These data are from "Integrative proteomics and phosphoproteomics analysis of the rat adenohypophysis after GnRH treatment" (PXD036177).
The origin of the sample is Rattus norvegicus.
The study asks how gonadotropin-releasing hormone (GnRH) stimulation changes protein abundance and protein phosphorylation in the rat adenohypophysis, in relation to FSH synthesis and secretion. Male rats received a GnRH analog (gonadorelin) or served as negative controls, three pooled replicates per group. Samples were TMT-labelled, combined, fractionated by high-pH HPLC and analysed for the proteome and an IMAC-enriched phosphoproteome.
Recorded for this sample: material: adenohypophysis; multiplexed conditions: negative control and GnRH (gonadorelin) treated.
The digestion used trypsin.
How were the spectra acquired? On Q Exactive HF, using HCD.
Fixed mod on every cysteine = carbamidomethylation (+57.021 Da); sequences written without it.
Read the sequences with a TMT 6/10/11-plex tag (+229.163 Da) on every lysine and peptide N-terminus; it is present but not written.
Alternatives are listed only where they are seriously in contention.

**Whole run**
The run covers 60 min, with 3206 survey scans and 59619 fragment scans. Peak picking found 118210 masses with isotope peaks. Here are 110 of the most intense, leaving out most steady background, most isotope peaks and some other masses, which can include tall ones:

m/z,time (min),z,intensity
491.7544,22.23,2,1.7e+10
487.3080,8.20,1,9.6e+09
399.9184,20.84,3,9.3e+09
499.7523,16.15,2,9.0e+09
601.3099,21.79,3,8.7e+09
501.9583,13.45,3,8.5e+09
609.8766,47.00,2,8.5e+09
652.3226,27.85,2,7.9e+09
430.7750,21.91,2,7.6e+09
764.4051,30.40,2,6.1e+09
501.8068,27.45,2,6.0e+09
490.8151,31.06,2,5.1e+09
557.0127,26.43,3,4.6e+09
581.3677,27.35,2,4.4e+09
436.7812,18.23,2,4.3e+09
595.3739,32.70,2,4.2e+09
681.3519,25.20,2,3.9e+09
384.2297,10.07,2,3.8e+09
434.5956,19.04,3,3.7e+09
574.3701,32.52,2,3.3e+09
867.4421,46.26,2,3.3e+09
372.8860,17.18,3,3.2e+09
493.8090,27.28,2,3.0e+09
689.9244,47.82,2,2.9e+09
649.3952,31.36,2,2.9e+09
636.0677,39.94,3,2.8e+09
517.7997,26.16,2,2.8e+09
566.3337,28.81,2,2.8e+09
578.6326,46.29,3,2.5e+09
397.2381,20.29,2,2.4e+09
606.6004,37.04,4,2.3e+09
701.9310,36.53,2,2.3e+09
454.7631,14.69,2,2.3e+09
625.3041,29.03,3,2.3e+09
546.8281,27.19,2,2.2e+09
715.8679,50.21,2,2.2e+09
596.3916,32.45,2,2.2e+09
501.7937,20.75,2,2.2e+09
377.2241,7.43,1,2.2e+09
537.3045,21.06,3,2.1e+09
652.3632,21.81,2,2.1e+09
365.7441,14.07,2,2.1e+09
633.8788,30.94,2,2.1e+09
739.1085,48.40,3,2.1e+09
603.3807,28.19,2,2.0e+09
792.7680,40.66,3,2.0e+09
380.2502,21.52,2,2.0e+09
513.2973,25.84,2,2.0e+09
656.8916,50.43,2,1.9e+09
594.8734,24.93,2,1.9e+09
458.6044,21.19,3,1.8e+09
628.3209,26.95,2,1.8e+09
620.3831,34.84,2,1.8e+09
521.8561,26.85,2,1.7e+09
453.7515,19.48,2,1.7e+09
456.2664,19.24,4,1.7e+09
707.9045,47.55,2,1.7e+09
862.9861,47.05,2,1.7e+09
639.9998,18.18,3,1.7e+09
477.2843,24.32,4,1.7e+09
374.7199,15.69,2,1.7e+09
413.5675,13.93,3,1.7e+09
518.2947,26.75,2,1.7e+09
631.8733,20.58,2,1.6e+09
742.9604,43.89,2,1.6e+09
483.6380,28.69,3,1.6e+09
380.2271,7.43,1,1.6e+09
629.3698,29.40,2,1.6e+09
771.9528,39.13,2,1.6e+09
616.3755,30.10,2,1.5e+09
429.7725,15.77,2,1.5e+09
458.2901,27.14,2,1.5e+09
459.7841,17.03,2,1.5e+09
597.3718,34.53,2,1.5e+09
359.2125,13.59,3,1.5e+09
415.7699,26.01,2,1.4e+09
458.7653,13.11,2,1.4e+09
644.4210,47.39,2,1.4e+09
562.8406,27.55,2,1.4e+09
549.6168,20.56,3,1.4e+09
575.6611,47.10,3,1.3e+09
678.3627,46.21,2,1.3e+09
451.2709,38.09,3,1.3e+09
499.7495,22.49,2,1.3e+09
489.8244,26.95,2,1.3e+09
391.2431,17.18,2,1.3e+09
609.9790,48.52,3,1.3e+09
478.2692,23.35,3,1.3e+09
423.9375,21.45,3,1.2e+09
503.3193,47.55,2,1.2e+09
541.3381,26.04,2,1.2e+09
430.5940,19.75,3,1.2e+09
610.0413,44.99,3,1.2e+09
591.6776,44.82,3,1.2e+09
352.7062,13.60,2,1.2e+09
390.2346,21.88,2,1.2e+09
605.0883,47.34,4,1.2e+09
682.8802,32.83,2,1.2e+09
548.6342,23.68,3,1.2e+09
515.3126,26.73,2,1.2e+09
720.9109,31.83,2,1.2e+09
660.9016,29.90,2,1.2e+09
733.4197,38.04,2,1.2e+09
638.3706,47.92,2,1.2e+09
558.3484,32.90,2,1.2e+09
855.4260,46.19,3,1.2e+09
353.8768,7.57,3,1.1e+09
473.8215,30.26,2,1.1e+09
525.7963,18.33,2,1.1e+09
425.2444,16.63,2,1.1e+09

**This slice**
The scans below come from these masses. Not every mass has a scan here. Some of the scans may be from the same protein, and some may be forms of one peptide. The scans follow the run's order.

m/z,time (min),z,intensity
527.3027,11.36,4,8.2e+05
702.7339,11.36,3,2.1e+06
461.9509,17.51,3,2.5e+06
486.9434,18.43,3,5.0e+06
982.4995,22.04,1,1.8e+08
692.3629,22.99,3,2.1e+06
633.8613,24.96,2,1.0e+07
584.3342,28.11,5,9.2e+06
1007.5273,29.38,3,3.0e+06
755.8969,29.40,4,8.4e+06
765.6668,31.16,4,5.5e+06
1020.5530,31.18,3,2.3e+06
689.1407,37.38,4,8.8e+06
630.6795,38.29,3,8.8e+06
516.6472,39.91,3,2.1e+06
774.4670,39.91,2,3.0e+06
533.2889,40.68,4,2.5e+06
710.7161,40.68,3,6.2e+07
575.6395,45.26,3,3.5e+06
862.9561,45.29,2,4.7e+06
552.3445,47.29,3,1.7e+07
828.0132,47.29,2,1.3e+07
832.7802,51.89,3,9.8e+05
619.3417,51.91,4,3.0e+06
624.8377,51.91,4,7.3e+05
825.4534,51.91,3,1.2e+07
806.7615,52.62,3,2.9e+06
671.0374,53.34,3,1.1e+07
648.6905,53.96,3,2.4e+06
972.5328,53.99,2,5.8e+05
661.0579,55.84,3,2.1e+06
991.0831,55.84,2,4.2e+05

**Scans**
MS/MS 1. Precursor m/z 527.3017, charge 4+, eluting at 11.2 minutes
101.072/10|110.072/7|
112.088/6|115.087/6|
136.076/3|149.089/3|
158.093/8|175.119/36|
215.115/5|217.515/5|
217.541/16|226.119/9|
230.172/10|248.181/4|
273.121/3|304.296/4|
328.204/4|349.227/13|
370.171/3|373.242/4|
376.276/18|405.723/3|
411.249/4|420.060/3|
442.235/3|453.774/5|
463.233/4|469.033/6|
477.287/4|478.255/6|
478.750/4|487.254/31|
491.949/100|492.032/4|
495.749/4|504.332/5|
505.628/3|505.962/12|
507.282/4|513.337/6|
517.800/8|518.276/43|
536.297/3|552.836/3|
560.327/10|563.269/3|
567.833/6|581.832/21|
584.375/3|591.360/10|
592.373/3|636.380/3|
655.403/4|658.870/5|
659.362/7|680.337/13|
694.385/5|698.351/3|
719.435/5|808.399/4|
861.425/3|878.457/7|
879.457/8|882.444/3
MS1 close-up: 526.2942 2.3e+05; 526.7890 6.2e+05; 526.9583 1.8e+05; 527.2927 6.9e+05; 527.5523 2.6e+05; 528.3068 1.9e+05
Peptide matches: {"RPPPTQQQPQQSQK": "90%"}
Peak annotations: 101.072: Q immonium | 112.088: R-NH3 immonium | 230.172: whole tag | 376.276: y1 | 453.774: b6++ | 504.332: y2 | 517.800: b7++ | 581.832: b8++ | 591.360: y3 | 694.385: b10++ | 719.435: y4

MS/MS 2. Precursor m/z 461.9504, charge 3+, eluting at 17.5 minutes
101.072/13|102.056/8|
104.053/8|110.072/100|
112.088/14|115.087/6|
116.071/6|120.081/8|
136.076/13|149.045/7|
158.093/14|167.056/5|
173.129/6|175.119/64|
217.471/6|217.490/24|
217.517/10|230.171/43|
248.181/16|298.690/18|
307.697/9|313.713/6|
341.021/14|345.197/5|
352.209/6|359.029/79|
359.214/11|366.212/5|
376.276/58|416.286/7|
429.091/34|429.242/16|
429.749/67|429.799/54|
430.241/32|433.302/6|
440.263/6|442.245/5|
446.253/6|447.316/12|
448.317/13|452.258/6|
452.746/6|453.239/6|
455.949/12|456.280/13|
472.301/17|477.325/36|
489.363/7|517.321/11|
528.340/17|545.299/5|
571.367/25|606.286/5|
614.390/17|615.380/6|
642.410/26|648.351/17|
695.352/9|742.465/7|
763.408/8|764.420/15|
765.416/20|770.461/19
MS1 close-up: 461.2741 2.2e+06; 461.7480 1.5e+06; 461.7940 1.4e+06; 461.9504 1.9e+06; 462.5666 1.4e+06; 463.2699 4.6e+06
Peptide matches: {"EIVAQHTK": "99%"}
Peak annotations: 101.072: Q immonium | 102.056: E immonium | 110.072: H immonium | 230.171: whole tag | 298.690: y3-H2O++ | 307.697: y3++ | 359.214: b1 | 376.276: y1 | 455.949: precursor-H2O+++ | 456.280: precursor-NH3+++ | 472.301: b2 | 477.325: y2 | 571.367: b3 | 614.390: y3 | 642.410: b4 | 742.465: a5 | 770.461: b5

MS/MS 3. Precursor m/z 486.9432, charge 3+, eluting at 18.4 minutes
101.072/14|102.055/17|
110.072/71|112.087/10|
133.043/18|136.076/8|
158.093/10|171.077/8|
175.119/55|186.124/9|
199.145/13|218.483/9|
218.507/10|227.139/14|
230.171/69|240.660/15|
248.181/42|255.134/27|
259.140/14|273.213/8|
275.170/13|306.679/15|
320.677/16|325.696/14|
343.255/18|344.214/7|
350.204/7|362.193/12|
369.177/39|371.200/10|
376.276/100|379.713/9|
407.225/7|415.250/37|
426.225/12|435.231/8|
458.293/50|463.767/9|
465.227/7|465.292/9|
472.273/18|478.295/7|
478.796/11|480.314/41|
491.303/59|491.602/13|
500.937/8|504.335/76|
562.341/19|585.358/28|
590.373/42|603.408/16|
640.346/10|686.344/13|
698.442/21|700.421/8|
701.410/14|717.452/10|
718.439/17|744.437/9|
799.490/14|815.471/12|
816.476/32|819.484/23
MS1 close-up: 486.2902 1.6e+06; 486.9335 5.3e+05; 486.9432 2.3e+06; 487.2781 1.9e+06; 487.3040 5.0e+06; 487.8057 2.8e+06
Peptide matches: {"LHCTQVDK": "99%"}
Peak annotations: 101.072: Q immonium | 110.072: H immonium | 133.043: C(cam) immonium | 230.171: whole tag | 240.660: b2++ | 320.677: b3++ | 343.255: b1 | 362.193: b4-H2O++ | 371.200: b4++ | 376.276: y1 | 426.225: b5-H2O++ | 435.231: b5++ | 480.314: b2 | 491.303: y2 | 590.373: y3 | 640.346: b3 | 700.421: y4-H2O | 701.410: y4-NH3 | 718.439: y4 | 819.484: y5

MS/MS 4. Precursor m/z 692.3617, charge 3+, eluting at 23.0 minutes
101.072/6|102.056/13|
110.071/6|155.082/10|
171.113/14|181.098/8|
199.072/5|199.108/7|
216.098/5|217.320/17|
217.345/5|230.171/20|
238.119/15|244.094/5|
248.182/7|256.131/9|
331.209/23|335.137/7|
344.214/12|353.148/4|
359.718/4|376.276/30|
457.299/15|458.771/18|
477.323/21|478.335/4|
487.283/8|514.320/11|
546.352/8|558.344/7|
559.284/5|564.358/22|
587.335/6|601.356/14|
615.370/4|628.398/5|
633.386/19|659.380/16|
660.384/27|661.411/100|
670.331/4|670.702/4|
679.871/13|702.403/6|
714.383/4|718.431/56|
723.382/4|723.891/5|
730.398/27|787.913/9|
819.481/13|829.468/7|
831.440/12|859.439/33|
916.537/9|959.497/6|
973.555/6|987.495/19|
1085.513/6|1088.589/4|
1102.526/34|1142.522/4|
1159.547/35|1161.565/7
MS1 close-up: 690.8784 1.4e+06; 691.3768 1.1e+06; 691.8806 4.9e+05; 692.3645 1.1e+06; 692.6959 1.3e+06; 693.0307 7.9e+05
Peptide matches: {"NIGSEEQDGPTGPSTK": "99%"}
Peak annotations: 101.072: Q immonium | 102.056: E immonium | 155.082: GP internal | 171.113: IG internal | 181.098: PT-H2O internal | 199.108: PT internal | 216.098: QD-CO internal | 230.171: whole tag | 238.119: GPT-H2O internal | 244.094: QD internal | 256.131: GPT internal | 331.209: y4++ | 344.214: b1 | 359.718: y5++ | 376.276: y1 | 457.299: b2 | 458.771: y7++ | 477.323: y2 | 487.283: y8++ | 514.320: b3 | 546.352: y3-H2O | 564.358: y3 | 601.356: b4 | 661.411: y4 | 702.403: a5 | 718.431: y5 | 730.398: b5 | 819.481: y6 | 831.440: a6 | 859.439: b6 | 916.537: y7 | 959.497: a7 | 973.555: y8 | 987.495: b7 | 1088.589: y9 | 1102.526: b8 | 1142.522: b9-NH3 | 1159.547: b9

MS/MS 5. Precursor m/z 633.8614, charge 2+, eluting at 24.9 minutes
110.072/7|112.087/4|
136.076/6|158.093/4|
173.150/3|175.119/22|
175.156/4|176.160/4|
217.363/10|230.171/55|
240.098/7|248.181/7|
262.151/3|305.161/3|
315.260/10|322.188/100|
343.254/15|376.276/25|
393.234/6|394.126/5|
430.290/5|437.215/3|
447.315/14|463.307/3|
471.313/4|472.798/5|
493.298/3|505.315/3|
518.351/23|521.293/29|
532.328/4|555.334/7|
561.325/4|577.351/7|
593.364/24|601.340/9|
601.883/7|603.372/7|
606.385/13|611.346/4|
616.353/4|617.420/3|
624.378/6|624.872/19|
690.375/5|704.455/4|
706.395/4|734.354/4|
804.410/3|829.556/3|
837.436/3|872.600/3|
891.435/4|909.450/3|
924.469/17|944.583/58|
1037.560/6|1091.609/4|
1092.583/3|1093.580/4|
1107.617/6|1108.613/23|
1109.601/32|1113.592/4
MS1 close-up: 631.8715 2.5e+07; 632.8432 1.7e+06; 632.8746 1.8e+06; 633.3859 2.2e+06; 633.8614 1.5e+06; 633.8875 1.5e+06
Peptide matches: {"ISMENSK": "90%"}
Peak annotations: 230.171: whole tag | 315.260: a1 | 343.254: b1 | 376.276: y1 | 430.290: b2 | 463.307: y2 | 561.325: b3 | 577.351: y3 | 690.375: b4 | 706.395: y4 | 804.410: b5 | 837.436: y5 | 891.435: b6 | 924.469: y6

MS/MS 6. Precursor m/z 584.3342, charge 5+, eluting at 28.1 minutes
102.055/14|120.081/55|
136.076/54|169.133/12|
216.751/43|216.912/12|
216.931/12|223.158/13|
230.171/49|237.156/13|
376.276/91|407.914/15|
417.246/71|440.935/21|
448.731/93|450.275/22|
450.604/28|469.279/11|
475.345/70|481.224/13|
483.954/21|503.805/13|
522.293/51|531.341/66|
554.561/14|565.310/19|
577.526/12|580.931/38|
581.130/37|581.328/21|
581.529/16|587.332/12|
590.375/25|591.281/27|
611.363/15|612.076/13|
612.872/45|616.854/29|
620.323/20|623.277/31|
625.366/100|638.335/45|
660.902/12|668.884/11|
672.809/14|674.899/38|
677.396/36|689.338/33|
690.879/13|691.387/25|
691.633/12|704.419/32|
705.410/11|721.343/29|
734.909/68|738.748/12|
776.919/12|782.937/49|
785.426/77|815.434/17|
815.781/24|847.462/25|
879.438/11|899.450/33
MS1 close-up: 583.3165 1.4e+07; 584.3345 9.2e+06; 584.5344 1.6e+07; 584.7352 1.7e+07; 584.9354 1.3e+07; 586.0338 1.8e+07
Peptide matches: {"RSPSRPLPEVTDEYKNDVK": "99%"}
Peak annotations: 102.055: E immonium | 136.076: Y immonium | 230.171: whole tag | 237.156: b2++ | 376.276: y1 | 417.246: b9+++ | 450.275: b10+++ | 475.345: y2 | 483.954: b11+++ | 503.805: b7-NH3++ | 522.293: b12+++ | 531.341: y5++ | 565.310: b13+++ | 580.931: precursor-NH3^5 | 581.130: precursor-NH3^5 isotope | 581.328: precursor-NH3^5 2nd isotope | 581.529: precursor-NH3^5 3rd isotope | 587.332: KND internal | 590.375: y3 | 612.872: y6++ | 616.854: b9-NH3++ | 625.366: b9++ | 668.884: y7-NH3++ | 674.899: b10++ | 677.396: y7++ | 704.419: y4 | 734.909: y8++ | 738.748: b15+++ | 776.919: y9-NH3++ | 782.937: b12++ | 785.426: y9++ | 815.781: y17+++ | 847.462: b13++

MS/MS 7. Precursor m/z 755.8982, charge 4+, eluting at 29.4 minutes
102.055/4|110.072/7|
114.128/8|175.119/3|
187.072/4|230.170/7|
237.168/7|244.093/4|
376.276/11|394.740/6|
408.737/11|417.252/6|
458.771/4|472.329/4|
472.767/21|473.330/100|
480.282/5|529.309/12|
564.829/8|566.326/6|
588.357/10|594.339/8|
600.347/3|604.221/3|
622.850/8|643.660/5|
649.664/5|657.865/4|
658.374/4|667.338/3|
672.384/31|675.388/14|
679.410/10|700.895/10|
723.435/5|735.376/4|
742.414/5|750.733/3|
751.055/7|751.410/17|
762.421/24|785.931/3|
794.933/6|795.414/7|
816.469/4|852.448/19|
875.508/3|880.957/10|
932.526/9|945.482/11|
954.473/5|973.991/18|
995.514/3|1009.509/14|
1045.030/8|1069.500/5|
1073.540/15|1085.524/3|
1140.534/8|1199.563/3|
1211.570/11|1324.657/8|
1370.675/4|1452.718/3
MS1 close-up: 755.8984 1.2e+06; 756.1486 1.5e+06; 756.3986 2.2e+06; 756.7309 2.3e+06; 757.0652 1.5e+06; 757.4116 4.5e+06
Peptide matches: {"QKEDVEGVGTSDGEGAAGLSSDPK": "99%"}
Peak annotations: 102.055: E immonium | 187.072: EG internal | 230.170: whole tag | 237.168: y2++ | 244.093: GEG internal | 376.276: y1 | 473.330: y2 | 480.282: b4++ | 588.357: y3 | 594.339: b6++ | 622.850: b7++ | 672.384: b8++ | 675.388: y4 | 700.895: b9++ | 742.414: b10-H2O++ | 762.421: y5 | 785.931: b11-H2O++ | 794.933: b11++ | 852.448: b12++ | 875.508: y6 | 880.957: b13++ | 932.526: y7 | 945.482: b14++ | 973.991: b15++ | 1009.509: b16++ | 1045.030: b17++ | 1073.540: b18++

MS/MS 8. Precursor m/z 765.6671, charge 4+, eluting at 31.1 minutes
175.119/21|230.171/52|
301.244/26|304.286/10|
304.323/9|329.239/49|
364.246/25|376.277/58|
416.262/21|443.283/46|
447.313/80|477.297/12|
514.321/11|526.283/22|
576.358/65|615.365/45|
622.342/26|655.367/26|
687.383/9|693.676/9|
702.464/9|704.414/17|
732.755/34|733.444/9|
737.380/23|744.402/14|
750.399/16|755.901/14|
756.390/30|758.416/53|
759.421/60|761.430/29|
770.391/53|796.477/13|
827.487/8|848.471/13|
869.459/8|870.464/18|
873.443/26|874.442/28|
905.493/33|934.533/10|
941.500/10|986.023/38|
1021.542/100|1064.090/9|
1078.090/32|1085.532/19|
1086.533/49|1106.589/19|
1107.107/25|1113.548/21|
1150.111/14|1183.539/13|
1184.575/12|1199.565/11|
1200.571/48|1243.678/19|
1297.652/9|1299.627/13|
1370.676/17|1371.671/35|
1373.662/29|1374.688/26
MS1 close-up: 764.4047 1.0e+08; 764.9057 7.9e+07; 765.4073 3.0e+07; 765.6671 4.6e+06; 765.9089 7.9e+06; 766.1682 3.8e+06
Peptide matches: {"ANVTPQSSSELRPTTTAALGSGQEAK": "90%"}
Peak annotations: 230.171: whole tag | 376.277: y1 | 447.313: y2 | 514.321: b3 | 576.358: y3 | 615.365: b4 | 622.342: y11-H2O++ | 687.383: y4-NH3 | 704.414: y4 | 744.402: y5-NH3 | 750.399: b12++ | 761.430: y5 | 848.471: y6 | 905.493: y7 | 941.500: b16-H2O++ | 986.023: b17++ | 1021.542: b18++ | 1078.090: b19++ | 1106.589: b20++ | 1150.111: b21++ | 1243.678: y11-H2O
Further peaks fit a co-eluting peptide: VNPDDVGGEALGR (2+), giving 175.119: y1 | 416.262: y4 | 443.283: b2 | 655.367: b4 | 758.416: y8 | 770.391: b5 | 869.459: b6 | 873.443: y9 | 1199.565: y12

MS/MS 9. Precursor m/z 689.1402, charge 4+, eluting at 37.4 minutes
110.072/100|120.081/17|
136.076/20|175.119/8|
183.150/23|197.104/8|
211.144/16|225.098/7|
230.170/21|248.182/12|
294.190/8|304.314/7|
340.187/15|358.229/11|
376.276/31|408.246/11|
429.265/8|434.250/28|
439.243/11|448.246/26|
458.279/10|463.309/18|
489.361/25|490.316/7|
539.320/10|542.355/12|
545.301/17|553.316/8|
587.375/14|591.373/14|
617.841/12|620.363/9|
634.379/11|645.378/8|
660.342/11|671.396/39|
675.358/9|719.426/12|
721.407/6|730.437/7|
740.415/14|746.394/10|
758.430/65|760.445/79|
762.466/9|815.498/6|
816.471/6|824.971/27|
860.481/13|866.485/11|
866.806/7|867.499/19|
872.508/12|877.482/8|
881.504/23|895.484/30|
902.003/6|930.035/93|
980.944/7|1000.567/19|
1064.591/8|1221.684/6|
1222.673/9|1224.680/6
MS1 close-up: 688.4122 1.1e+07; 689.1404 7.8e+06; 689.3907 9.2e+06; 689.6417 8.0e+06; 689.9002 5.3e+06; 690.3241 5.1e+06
Peptide matches: {"QALESHPLEPGRPLPSPNDLK": "99%"}
Peak annotations: 110.072: H immonium | 183.150: PL-CO internal | 197.104: SH-CO internal | 211.144: PL internal | 225.098: SH internal | 230.170: whole tag | 340.187: PLE internal | 358.229: b1 | 376.276: y1 | 408.246: y5++ | 429.265: b2 | 439.243: b6-H2O++ | 448.246: b6++ | 489.361: y2 | 542.355: b3 | 553.316: b8++ | 617.841: b9++ | 620.363: y15+++ | 671.396: b4 | 730.437: a5 | 740.415: b5-H2O | 758.430: b5 | 760.445: y12++ | 815.498: y5 | 824.971: y13++ | 872.508: y14-H2O++ | 877.482: b6-H2O | 881.504: y14++ | 895.484: b6 | 930.035: y15++

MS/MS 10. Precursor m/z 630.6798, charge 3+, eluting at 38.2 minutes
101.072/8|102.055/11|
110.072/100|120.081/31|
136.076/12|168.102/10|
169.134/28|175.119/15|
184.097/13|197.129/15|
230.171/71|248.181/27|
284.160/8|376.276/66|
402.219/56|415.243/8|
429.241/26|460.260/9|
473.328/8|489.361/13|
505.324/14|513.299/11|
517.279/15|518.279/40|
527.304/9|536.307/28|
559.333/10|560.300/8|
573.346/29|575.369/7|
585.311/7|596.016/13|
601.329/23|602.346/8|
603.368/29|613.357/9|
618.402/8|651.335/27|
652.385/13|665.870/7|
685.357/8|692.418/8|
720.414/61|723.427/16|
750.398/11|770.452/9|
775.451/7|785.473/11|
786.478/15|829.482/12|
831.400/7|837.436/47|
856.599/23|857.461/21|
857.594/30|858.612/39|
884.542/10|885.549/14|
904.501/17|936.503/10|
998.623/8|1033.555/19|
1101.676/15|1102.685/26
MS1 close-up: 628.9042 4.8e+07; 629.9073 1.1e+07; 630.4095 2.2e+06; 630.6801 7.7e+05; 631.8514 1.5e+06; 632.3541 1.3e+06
Peptide matches: {"TELFHPVSVDCK": "99%"}
Peak annotations: 102.055: E immonium | 110.072: H immonium | 120.081: F immonium | 230.171: whole tag | 284.160: PVS internal | 376.276: y1 | 429.241: b5++ | 460.260: b2 | 517.279: y7++ | 527.304: b7++ | 536.307: y2 | 573.346: b3 | 651.335: y3 | 692.418: a4 | 720.414: b4 | 750.398: y4 | 837.436: y5 | 936.503: y6 | 1033.555: y7

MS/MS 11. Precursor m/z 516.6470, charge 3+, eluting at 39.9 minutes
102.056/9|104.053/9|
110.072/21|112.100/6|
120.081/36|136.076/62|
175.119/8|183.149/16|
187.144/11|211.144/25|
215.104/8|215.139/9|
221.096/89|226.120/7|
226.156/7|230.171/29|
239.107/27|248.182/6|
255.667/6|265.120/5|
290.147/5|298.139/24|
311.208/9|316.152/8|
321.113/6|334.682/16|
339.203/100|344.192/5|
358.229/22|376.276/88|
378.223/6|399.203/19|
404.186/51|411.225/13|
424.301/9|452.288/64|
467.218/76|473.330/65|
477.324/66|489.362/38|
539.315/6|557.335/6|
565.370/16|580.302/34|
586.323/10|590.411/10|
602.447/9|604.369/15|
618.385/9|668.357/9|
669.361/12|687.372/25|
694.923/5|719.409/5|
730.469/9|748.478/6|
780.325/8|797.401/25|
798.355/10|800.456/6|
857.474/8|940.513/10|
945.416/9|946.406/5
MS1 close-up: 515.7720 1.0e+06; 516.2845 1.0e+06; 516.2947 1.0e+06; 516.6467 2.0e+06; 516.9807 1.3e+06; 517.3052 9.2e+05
Peptide matches: {"QPMTLGTITK": "99%"}
Peak annotations: 104.053: M immonium | 230.171: whole tag | 358.229: b1 | 376.276: y1 | 477.324: y2 | 586.323: b3 | 590.411: y3 | 669.361: b4-H2O | 687.372: b4 | 730.469: y5-H2O | 748.478: y5 | 800.456: b5 | 857.474: b6 | 940.513: b7-H2O

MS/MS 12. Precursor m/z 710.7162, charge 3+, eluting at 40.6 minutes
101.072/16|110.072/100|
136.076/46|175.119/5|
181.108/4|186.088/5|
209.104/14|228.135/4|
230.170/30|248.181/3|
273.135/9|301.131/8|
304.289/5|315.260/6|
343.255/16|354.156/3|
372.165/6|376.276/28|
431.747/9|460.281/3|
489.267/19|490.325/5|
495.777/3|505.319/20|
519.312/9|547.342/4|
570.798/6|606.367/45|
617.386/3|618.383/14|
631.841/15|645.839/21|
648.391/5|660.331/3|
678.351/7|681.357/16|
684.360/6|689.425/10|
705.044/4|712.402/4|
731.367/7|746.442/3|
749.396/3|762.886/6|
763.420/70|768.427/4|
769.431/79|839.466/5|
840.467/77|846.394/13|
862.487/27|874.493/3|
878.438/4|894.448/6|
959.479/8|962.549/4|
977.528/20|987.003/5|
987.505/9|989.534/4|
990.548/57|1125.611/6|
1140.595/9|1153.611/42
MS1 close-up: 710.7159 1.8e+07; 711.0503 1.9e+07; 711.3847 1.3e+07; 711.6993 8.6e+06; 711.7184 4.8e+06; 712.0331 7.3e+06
Peptide matches: {"IFGTDVQYHAYTEK": "99%"}
Peak annotations: 101.072: Q immonium | 110.072: H immonium | 136.076: Y immonium | 181.108: HA-CO internal | 209.104: HA internal | 228.135: VQ internal | 230.170: whole tag | 273.135: YH-CO internal | 301.131: YH internal | 315.260: a1 | 343.255: b1 | 372.165: YHA internal | 376.276: y1 | 489.267: y6++ | 490.325: b2 | 505.319: y2 | 547.342: b3 | 570.798: y7++ | 606.367: y3 | 645.839: b9++ | 648.391: b4 | 681.357: b10++ | 684.360: y9++ | 705.044: precursor-NH3+++ | 762.886: b11++ | 763.420: b5 | 769.431: y4 | 840.467: y5 | 862.487: b6 | 894.448: y13++ | 962.549: a7 | 977.528: y6 | 990.548: b7 | 1125.611: a8 | 1140.595: y7 | 1153.611: b8

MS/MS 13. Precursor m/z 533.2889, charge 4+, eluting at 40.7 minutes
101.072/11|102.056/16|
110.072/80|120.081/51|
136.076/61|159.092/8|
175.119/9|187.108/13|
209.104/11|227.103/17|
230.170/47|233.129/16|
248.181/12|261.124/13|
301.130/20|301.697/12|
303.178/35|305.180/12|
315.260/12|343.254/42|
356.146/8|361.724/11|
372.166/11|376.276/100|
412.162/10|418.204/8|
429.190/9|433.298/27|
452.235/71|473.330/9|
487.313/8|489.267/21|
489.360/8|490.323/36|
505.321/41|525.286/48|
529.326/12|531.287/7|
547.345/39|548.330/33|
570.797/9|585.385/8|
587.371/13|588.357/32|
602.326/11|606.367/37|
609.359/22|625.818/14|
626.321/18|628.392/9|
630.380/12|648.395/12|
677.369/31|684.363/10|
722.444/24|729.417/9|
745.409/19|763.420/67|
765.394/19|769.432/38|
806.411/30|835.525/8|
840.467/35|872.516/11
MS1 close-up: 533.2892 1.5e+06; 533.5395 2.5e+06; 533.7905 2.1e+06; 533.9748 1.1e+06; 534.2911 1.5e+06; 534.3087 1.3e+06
The same neutral mass as scan 12, in a different charge state and at about the same time. Shared peaks include scan 12's y1, y2, y3, y4, y5, y6++, y7++ and y9++.
Peptide matches: {"IFGTDVQYHAYTEK": "99%"}
Peak annotations: 101.072: Q immonium | 102.056: E immonium | 110.072: H immonium | 120.081: F immonium | 136.076: Y immonium | 209.104: HA internal | 230.170: whole tag | 301.130: YH internal | 315.260: a1 | 343.254: b1 | 372.166: YHA internal | 376.276: y1 | 429.190: QYH internal | 487.313: y2-H2O | 489.267: y6++ | 490.323: b2 | 505.321: y2 | 547.345: b3 | 570.797: y7++ | 588.357: y3-H2O | 606.367: y3 | 625.818: y8-H2O++ | 626.321: y8-NH3++ | 630.380: b4-H2O | 648.395: b4 | 684.363: y9++ | 745.409: b5-H2O | 763.420: b5 | 769.432: y4 | 840.467: y5

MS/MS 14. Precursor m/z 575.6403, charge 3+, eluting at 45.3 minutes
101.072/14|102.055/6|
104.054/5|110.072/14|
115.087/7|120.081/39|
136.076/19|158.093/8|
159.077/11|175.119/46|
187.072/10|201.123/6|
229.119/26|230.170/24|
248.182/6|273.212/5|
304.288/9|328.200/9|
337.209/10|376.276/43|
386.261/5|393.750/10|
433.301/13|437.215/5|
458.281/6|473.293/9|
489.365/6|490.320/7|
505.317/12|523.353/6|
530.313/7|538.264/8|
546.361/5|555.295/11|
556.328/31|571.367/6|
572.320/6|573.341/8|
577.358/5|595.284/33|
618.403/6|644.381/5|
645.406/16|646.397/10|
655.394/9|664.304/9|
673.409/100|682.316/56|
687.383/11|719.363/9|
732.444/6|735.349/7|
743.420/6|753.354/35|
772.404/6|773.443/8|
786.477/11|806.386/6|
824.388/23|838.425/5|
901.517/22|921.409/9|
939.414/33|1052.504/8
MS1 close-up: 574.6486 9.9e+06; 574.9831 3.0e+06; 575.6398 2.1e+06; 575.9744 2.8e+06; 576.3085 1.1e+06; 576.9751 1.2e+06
Peptide matches: {"GVSTVIDAASGTFDR": "99%"}
Peak annotations: 120.081: F immonium | 158.093: y1-NH3 | 159.077: AS internal | 175.119: y1 | 187.072: DA internal | 201.123: TV internal | 229.119: ID internal | 230.170: whole tag | 386.261: b2 | 437.215: y3 | 473.293: b3 | 538.264: y4 | 556.328: b4-H2O | 595.284: y5 | 655.394: b5-H2O | 664.304: y6-H2O | 673.409: b5 | 682.316: y6 | 735.349: y7-H2O | 753.354: y7 | 806.386: y8-H2O | 824.388: y8 | 901.517: b7 | 921.409: y9-H2O | 939.414: y9 | 1052.504: y10

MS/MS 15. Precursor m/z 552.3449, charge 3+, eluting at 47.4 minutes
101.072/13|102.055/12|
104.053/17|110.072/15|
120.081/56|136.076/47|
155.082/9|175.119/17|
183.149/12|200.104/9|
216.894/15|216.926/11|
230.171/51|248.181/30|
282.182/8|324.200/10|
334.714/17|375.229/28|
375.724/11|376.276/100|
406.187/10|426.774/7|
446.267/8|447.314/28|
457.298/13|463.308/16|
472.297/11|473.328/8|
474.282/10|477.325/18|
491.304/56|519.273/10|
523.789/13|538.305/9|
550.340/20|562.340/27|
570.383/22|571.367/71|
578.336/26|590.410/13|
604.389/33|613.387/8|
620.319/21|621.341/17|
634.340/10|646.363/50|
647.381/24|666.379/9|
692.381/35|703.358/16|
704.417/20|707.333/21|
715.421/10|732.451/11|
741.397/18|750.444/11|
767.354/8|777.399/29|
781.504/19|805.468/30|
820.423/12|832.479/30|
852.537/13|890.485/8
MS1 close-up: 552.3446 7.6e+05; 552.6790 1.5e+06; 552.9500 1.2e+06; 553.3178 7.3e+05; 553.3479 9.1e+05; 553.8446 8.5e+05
Peptide matches: {"ELVPIAAQLDK": "99%"}
Peak annotations: 101.072: Q immonium | 102.055: E immonium | 230.171: whole tag | 282.182: PIA internal | 376.276: y1 | 472.297: b2 | 474.282: y2-NH3 | 491.304: y2 | 571.367: b3 | 604.389: y3 | 715.421: y4-NH3 | 732.451: y4 | 781.504: b5 | 852.537: b6

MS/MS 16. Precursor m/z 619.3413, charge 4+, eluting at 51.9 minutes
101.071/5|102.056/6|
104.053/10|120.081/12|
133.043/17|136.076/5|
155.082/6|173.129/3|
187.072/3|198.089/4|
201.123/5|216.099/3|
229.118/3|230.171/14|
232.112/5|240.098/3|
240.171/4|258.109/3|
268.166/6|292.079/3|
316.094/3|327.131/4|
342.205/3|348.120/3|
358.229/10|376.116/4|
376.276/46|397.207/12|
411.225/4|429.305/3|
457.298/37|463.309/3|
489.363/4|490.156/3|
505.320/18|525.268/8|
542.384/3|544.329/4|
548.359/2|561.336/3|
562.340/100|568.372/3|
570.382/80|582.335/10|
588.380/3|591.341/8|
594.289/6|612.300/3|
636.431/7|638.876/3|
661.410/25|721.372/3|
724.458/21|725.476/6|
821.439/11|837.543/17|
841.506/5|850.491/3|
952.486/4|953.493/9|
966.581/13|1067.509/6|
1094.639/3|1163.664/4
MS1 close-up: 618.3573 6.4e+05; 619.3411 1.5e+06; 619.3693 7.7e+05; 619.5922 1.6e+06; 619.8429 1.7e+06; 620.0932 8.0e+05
Peptide matches: {"QVIPGLEQSLLDMCVGEK": "99%"}
Peak annotations: 101.071: Q immonium | 102.056: E immonium | 104.053: M immonium | 133.043: C(cam) immonium | 155.082: PG internal | 173.129: SL-CO internal | 187.072: GE internal | 198.089: QS-H2O internal | 201.123: SL internal | 216.099: QS internal | 229.118: LD internal | 230.171: whole tag | 240.098: EQ-H2O internal | 258.109: EQ internal | 268.166: IPG internal | 292.079: MC internal | 342.205: LLD internal | 358.229: b1 | 376.276: y1 | 397.207: PGLE internal | 411.225: y5++ | 429.305: a2 | 457.298: b2 | 505.320: y2 | 525.268: PGLEQ internal | 542.384: a3 | 544.329: y3-H2O | 562.340: y3 | 570.382: b3 | 612.300: PGLEQS internal | 661.410: y4 | 724.458: b5 | 821.439: y5 | 837.543: b6 | 952.486: y6 | 966.581: b7 | 1067.509: y7 | 1094.639: b8 | 1163.664: b9-H2O

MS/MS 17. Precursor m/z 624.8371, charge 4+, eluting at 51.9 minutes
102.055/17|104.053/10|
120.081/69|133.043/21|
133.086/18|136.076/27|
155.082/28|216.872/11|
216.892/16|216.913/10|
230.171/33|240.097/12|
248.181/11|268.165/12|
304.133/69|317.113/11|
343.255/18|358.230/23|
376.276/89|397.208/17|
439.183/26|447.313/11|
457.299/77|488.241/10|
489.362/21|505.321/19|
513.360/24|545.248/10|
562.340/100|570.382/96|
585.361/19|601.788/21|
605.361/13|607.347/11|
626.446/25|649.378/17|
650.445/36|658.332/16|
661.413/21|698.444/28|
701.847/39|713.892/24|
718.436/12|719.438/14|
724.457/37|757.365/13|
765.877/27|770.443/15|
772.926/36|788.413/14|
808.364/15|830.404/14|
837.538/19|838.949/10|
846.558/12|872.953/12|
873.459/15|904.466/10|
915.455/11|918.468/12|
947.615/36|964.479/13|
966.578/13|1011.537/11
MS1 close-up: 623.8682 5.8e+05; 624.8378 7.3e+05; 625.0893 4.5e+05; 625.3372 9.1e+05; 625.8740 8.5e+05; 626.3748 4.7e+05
Against scan 16, this peptide measures about 21.98 Da heavier. Shared peaks include scan 16's b3, b5, b6, b7, y1, y2, y3 and y4.
Peptide matches: {"QVIPGLEQSLLDMCVGEK + a sodium ion in place of a proton (+21.982 Da) (site open)": "90%"}
Peak annotations: 102.055: E immonium | 104.053: M immonium | 133.043: C(cam) immonium | 155.082: PG internal | 230.171: whole tag | 268.165: IPG internal | 358.230: b1 | 376.276: y1 | 397.208: PGLE internal | 457.299: b2 | 505.321: y2 | 545.248: y7++ | 562.340: y3 | 570.382: b3 | 601.788: y8++ | 658.332: y9++ | 661.413: y4 | 701.847: y10++ | 724.457: b5 | 757.365: y11-NH3++ | 765.877: y11++ | 830.404: y12++ | 837.538: b6 | 915.455: y14++ | 966.578: b7

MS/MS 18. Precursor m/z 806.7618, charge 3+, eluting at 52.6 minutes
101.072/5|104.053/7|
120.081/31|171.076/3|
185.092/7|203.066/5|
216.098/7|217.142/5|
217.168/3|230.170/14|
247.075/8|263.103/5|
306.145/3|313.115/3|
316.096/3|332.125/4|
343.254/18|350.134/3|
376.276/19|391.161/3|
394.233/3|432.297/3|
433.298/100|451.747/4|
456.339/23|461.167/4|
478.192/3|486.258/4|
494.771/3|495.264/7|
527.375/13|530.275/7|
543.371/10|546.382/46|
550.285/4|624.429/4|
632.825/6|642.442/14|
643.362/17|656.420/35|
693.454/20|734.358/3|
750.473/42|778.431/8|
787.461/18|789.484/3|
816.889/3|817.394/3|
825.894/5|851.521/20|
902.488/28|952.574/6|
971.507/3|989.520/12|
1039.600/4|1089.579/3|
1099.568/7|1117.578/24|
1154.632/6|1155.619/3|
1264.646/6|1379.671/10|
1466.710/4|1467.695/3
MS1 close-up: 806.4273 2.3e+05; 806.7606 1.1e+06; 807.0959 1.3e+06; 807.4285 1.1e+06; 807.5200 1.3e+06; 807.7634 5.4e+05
Peptide matches: {"LLAEMDSQFDSTTGFLGK": "99%"}
Peak annotations: 101.072: Q immonium | 104.053: M immonium | 120.081: F immonium | 203.066: DS internal | 216.098: SQ internal | 230.170: whole tag | 247.075: MD internal | 263.103: FD internal | 306.145: TGF internal | 332.125: FDS-H2O internal | 343.254: b1 | 350.134: FDS internal | 376.276: y1 | 391.161: QFD internal | 433.298: y2 | 456.339: b2 | 478.192: DSQF internal | 527.375: b3 | 546.382: y3 | 656.420: b4 | 693.454: y4 | 750.473: y5 | 787.461: b5 | 851.521: y6 | 902.488: b6 | 952.574: y7 | 971.507: b7-H2O | 989.520: b7 | 1039.600: y8 | 1089.579: a8 | 1099.568: b8-H2O | 1117.578: b8 | 1154.632: y9 | 1264.646: b9 | 1379.671: b10 | 1466.710: b11

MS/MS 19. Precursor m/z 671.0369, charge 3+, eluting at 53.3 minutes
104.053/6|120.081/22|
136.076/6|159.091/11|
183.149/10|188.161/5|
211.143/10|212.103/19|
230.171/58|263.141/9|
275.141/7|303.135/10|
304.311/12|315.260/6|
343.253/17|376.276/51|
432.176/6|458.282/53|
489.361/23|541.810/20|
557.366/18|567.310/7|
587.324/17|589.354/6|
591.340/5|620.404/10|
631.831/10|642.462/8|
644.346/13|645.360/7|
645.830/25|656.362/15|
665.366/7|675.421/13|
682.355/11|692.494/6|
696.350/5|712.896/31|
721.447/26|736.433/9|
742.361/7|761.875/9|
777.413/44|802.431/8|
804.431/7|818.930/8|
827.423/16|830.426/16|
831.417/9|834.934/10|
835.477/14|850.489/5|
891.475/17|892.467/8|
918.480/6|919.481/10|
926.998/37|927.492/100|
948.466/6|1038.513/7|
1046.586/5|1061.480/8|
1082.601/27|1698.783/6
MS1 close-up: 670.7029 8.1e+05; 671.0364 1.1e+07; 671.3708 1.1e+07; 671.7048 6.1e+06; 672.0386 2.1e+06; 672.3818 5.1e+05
Peptide matches: {"LDEGWVPLETMIK with a sodium ion in place of a proton (+21.982 Da); the site is not settled": "90%"}
Peak annotations: 104.053: M immonium | 159.091: W immonium | 230.171: whole tag | 315.260: a1 | 343.253: b1 | 376.276: y1 | 458.282: b2 | 489.361: y2 | 541.810: y7++ | 587.324: b3 | 591.340: y8++ | 620.404: y3 | 644.346: b4 | 665.366: precursor-NH3+++ | 712.896: y10++ | 721.447: y4 | 777.413: y11++ | 802.431: a5 | 830.426: b5 | 834.934: y12++ | 1082.601: y7

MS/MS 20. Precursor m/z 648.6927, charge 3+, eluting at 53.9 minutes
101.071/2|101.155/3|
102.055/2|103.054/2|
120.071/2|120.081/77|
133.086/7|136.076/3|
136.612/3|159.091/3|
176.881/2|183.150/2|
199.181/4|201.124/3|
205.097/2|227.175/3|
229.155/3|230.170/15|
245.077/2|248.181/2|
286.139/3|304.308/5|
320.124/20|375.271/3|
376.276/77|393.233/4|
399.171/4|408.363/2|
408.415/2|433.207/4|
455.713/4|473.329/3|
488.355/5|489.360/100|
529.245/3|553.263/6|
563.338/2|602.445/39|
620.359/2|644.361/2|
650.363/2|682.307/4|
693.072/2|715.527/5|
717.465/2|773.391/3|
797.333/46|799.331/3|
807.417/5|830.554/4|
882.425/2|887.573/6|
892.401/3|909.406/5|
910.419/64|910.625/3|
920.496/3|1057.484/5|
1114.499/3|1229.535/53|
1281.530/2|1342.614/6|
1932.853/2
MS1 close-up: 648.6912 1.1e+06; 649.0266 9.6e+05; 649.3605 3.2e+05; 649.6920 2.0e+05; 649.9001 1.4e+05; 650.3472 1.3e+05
Peptide matches: {"YCEDLFGDLLLK": "99%"}
Peak annotations: 102.055: E immonium | 120.081: F immonium | 136.076: Y immonium | 199.181: LL-CO internal | 205.097: FG internal | 227.175: LL internal | 230.170: whole tag | 245.077: ED internal | 286.139: GDL internal | 320.124: FGD internal | 376.276: y1 | 393.233: b1 | 433.207: DLFG internal | 489.360: y2 | 553.263: b2 | 602.445: y3 | 682.307: b3 | 715.527: y4 | 797.333: b4 | 830.554: y5 | 882.425: a5 | 887.573: y6 | 892.401: b5-H2O | 910.419: b5 | 1057.484: b6 | 1114.499: b7 | 1229.535: b8 | 1342.614: b9

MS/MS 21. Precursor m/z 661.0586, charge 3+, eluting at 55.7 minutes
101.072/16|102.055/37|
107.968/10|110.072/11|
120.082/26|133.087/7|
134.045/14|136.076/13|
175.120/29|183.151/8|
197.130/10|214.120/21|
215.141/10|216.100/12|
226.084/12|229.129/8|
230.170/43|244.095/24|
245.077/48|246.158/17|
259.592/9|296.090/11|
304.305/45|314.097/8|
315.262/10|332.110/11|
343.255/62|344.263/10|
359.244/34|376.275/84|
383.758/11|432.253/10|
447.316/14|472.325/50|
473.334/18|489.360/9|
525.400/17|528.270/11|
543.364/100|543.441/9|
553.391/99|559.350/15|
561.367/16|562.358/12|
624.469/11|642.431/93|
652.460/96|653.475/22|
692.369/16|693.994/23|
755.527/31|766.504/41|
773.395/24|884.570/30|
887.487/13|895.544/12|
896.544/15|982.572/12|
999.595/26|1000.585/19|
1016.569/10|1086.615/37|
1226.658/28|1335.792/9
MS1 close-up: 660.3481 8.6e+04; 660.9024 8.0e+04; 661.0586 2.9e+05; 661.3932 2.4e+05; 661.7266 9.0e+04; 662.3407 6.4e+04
Peptide matches: {"LPIVNESDELVAIIAR": "99%"}
Peak annotations: 102.055: E immonium | 175.120: y1 | 214.120: VN internal | 216.100: NE-CO internal | 226.084: NE-H2O internal | 229.129: y2-NH3 | 230.170: whole tag | 244.095: NE internal | 245.077: DE internal | 246.158: y2 | 314.097: ESD-H2O internal | 315.262: a1 | 332.110: ESD internal | 343.255: b1 | 359.244: y3 | 472.325: y4 | 525.400: a3 | 543.364: y5 | 553.391: b3 | 624.469: a4 | 642.431: y6 | 652.460: b4 | 755.527: y7 | 766.504: b5 | 884.570: y8 | 895.544: b6 | 982.572: b7 | 999.595: y9 | 1086.615: y10 | 1226.658: b9

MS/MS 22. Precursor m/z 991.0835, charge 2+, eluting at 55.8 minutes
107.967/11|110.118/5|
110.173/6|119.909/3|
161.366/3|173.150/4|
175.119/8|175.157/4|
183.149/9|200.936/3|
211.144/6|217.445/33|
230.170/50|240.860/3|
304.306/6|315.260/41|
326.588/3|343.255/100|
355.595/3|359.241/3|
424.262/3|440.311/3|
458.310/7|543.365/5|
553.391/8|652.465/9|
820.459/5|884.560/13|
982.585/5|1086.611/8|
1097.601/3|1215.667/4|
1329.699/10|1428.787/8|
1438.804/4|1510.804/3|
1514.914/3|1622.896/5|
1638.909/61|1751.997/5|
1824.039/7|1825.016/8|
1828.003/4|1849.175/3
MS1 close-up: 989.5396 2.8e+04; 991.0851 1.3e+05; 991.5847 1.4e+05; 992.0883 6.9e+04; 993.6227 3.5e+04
The same neutral mass as scan 21, at another charge and at about the same time. Recurring here: that scan's b3, b4, b7, y1, y3, y5, y8 and y10.
Peptide matches: {"LPIVNESDELVAIIAR": "99%"}
Peak annotations: 175.119: y1 | 183.149: PI-CO internal | 211.144: PI internal | 230.170: whole tag | 315.260: a1 | 343.255: b1 | 359.241: y3 | 440.311: b2 | 543.365: y5 | 553.391: b3 | 652.465: b4 | 884.560: y8 | 982.585: b7 | 1086.611: y10 | 1097.601: b8 | 1215.667: y11 | 1329.699: y12 | 1428.787: y13 | 1438.804: b11 | 1622.896: b13 | 1638.909: y15

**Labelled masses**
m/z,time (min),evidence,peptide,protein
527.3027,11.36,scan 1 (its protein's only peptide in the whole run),RPPPTQQQPQQSQK,Cxxc1 (rests on one peptide)
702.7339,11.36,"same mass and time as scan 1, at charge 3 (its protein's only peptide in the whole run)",RPPPTQQQPQQSQK,Cxxc1 (rests on one peptide)
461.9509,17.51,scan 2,EIVAQHTK,Plcb4
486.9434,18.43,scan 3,LHCTQVDK,Plcb4
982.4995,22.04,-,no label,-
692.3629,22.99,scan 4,NIGSEEQDGPTGPSTK,Caskin2
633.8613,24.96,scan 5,ISMENSK,Plcb4
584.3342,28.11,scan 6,RSPSRPLPEVTDEYKNDVK,Ssb
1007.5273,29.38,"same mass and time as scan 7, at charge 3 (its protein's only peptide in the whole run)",QKEDVEGVGTSDGEGAAGLSSDPK,Cdc26 (rests on one peptide)
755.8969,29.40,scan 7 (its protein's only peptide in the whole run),QKEDVEGVGTSDGEGAAGLSSDPK,Cdc26 (rests on one peptide)
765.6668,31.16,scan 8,ANVTPQSSSELRPTTTAALGSGQEAK,Plcb4
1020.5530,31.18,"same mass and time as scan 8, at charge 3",ANVTPQSSSELRPTTTAALGSGQEAK,Plcb4
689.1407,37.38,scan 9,QALESHPLEPGRPLPSPNDLK,a variant or close relative of Plcb4
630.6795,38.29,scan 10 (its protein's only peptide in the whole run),TELFHPVSVDCK,Polr2m (rests on one peptide)
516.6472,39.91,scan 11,QPMTLGTITK,Bcas3
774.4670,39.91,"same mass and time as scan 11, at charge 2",QPMTLGTITK,Bcas3
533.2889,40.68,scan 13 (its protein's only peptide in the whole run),IFGTDVQYHAYTEK,Msmo1 (rests on one peptide)
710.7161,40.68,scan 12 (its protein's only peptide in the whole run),IFGTDVQYHAYTEK,Msmo1 (rests on one peptide)
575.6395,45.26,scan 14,GVSTVIDAASGTFDR,Bcas3
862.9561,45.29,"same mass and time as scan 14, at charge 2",GVSTVIDAASGTFDR,Bcas3
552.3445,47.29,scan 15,ELVPIAAQLDK,Acads
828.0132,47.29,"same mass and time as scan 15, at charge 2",ELVPIAAQLDK,Acads
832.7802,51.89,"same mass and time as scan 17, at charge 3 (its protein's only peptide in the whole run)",QVIPGLEQSLLDMCVGEK + a sodium ion in place of a proton (+21.982 Da) (site open),Fkbp11 (rests on one peptide)
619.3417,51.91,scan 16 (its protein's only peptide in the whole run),QVIPGLEQSLLDMCVGEK,Fkbp11 (rests on one peptide)
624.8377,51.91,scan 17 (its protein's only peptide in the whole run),QVIPGLEQSLLDMCVGEK with a sodium ion in place of a proton (+21.982 Da); the site is not settled,Fkbp11 (rests on one peptide)
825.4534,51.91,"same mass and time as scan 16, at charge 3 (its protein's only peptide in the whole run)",QVIPGLEQSLLDMCVGEK,Fkbp11 (rests on one peptide)
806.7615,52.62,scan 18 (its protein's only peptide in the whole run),LLAEMDSQFDSTTGFLGK,Bet1 (rests on one peptide)
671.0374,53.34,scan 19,"LDEGWVPLETMIK, carrying a sodium ion in place of a proton (+21.982 Da) at an undetermined site",Ssb
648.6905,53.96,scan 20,YCEDLFGDLLLK,Plcb4
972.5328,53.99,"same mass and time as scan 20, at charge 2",YCEDLFGDLLLK,Plcb4
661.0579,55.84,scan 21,LPIVNESDELVAIIAR,Impdh2
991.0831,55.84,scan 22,LPIVNESDELVAIIAR,Impdh2

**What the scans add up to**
- Scans 2, 3, 5, 8, 9 and 20: 6 peptides of 1-phosphatidylinositol 4,5-bisphosphate phosphodiesterase beta-4 (Plcb4, Q9QW07) or of its close relatives.
- Scans 6 and 19: 2 peptides of Lupus La protein homolog (Ssb, P38656). These scans cover residues 42-54 and 91-109 of its 415 residues.
- Scans 11 and 14: 2 peptides of BCAS3 microtubule associated cell migration factor (Bcas3, A0A8I6GK77). These scans cover residues 534-543 and 799-813 of its 1009 residues.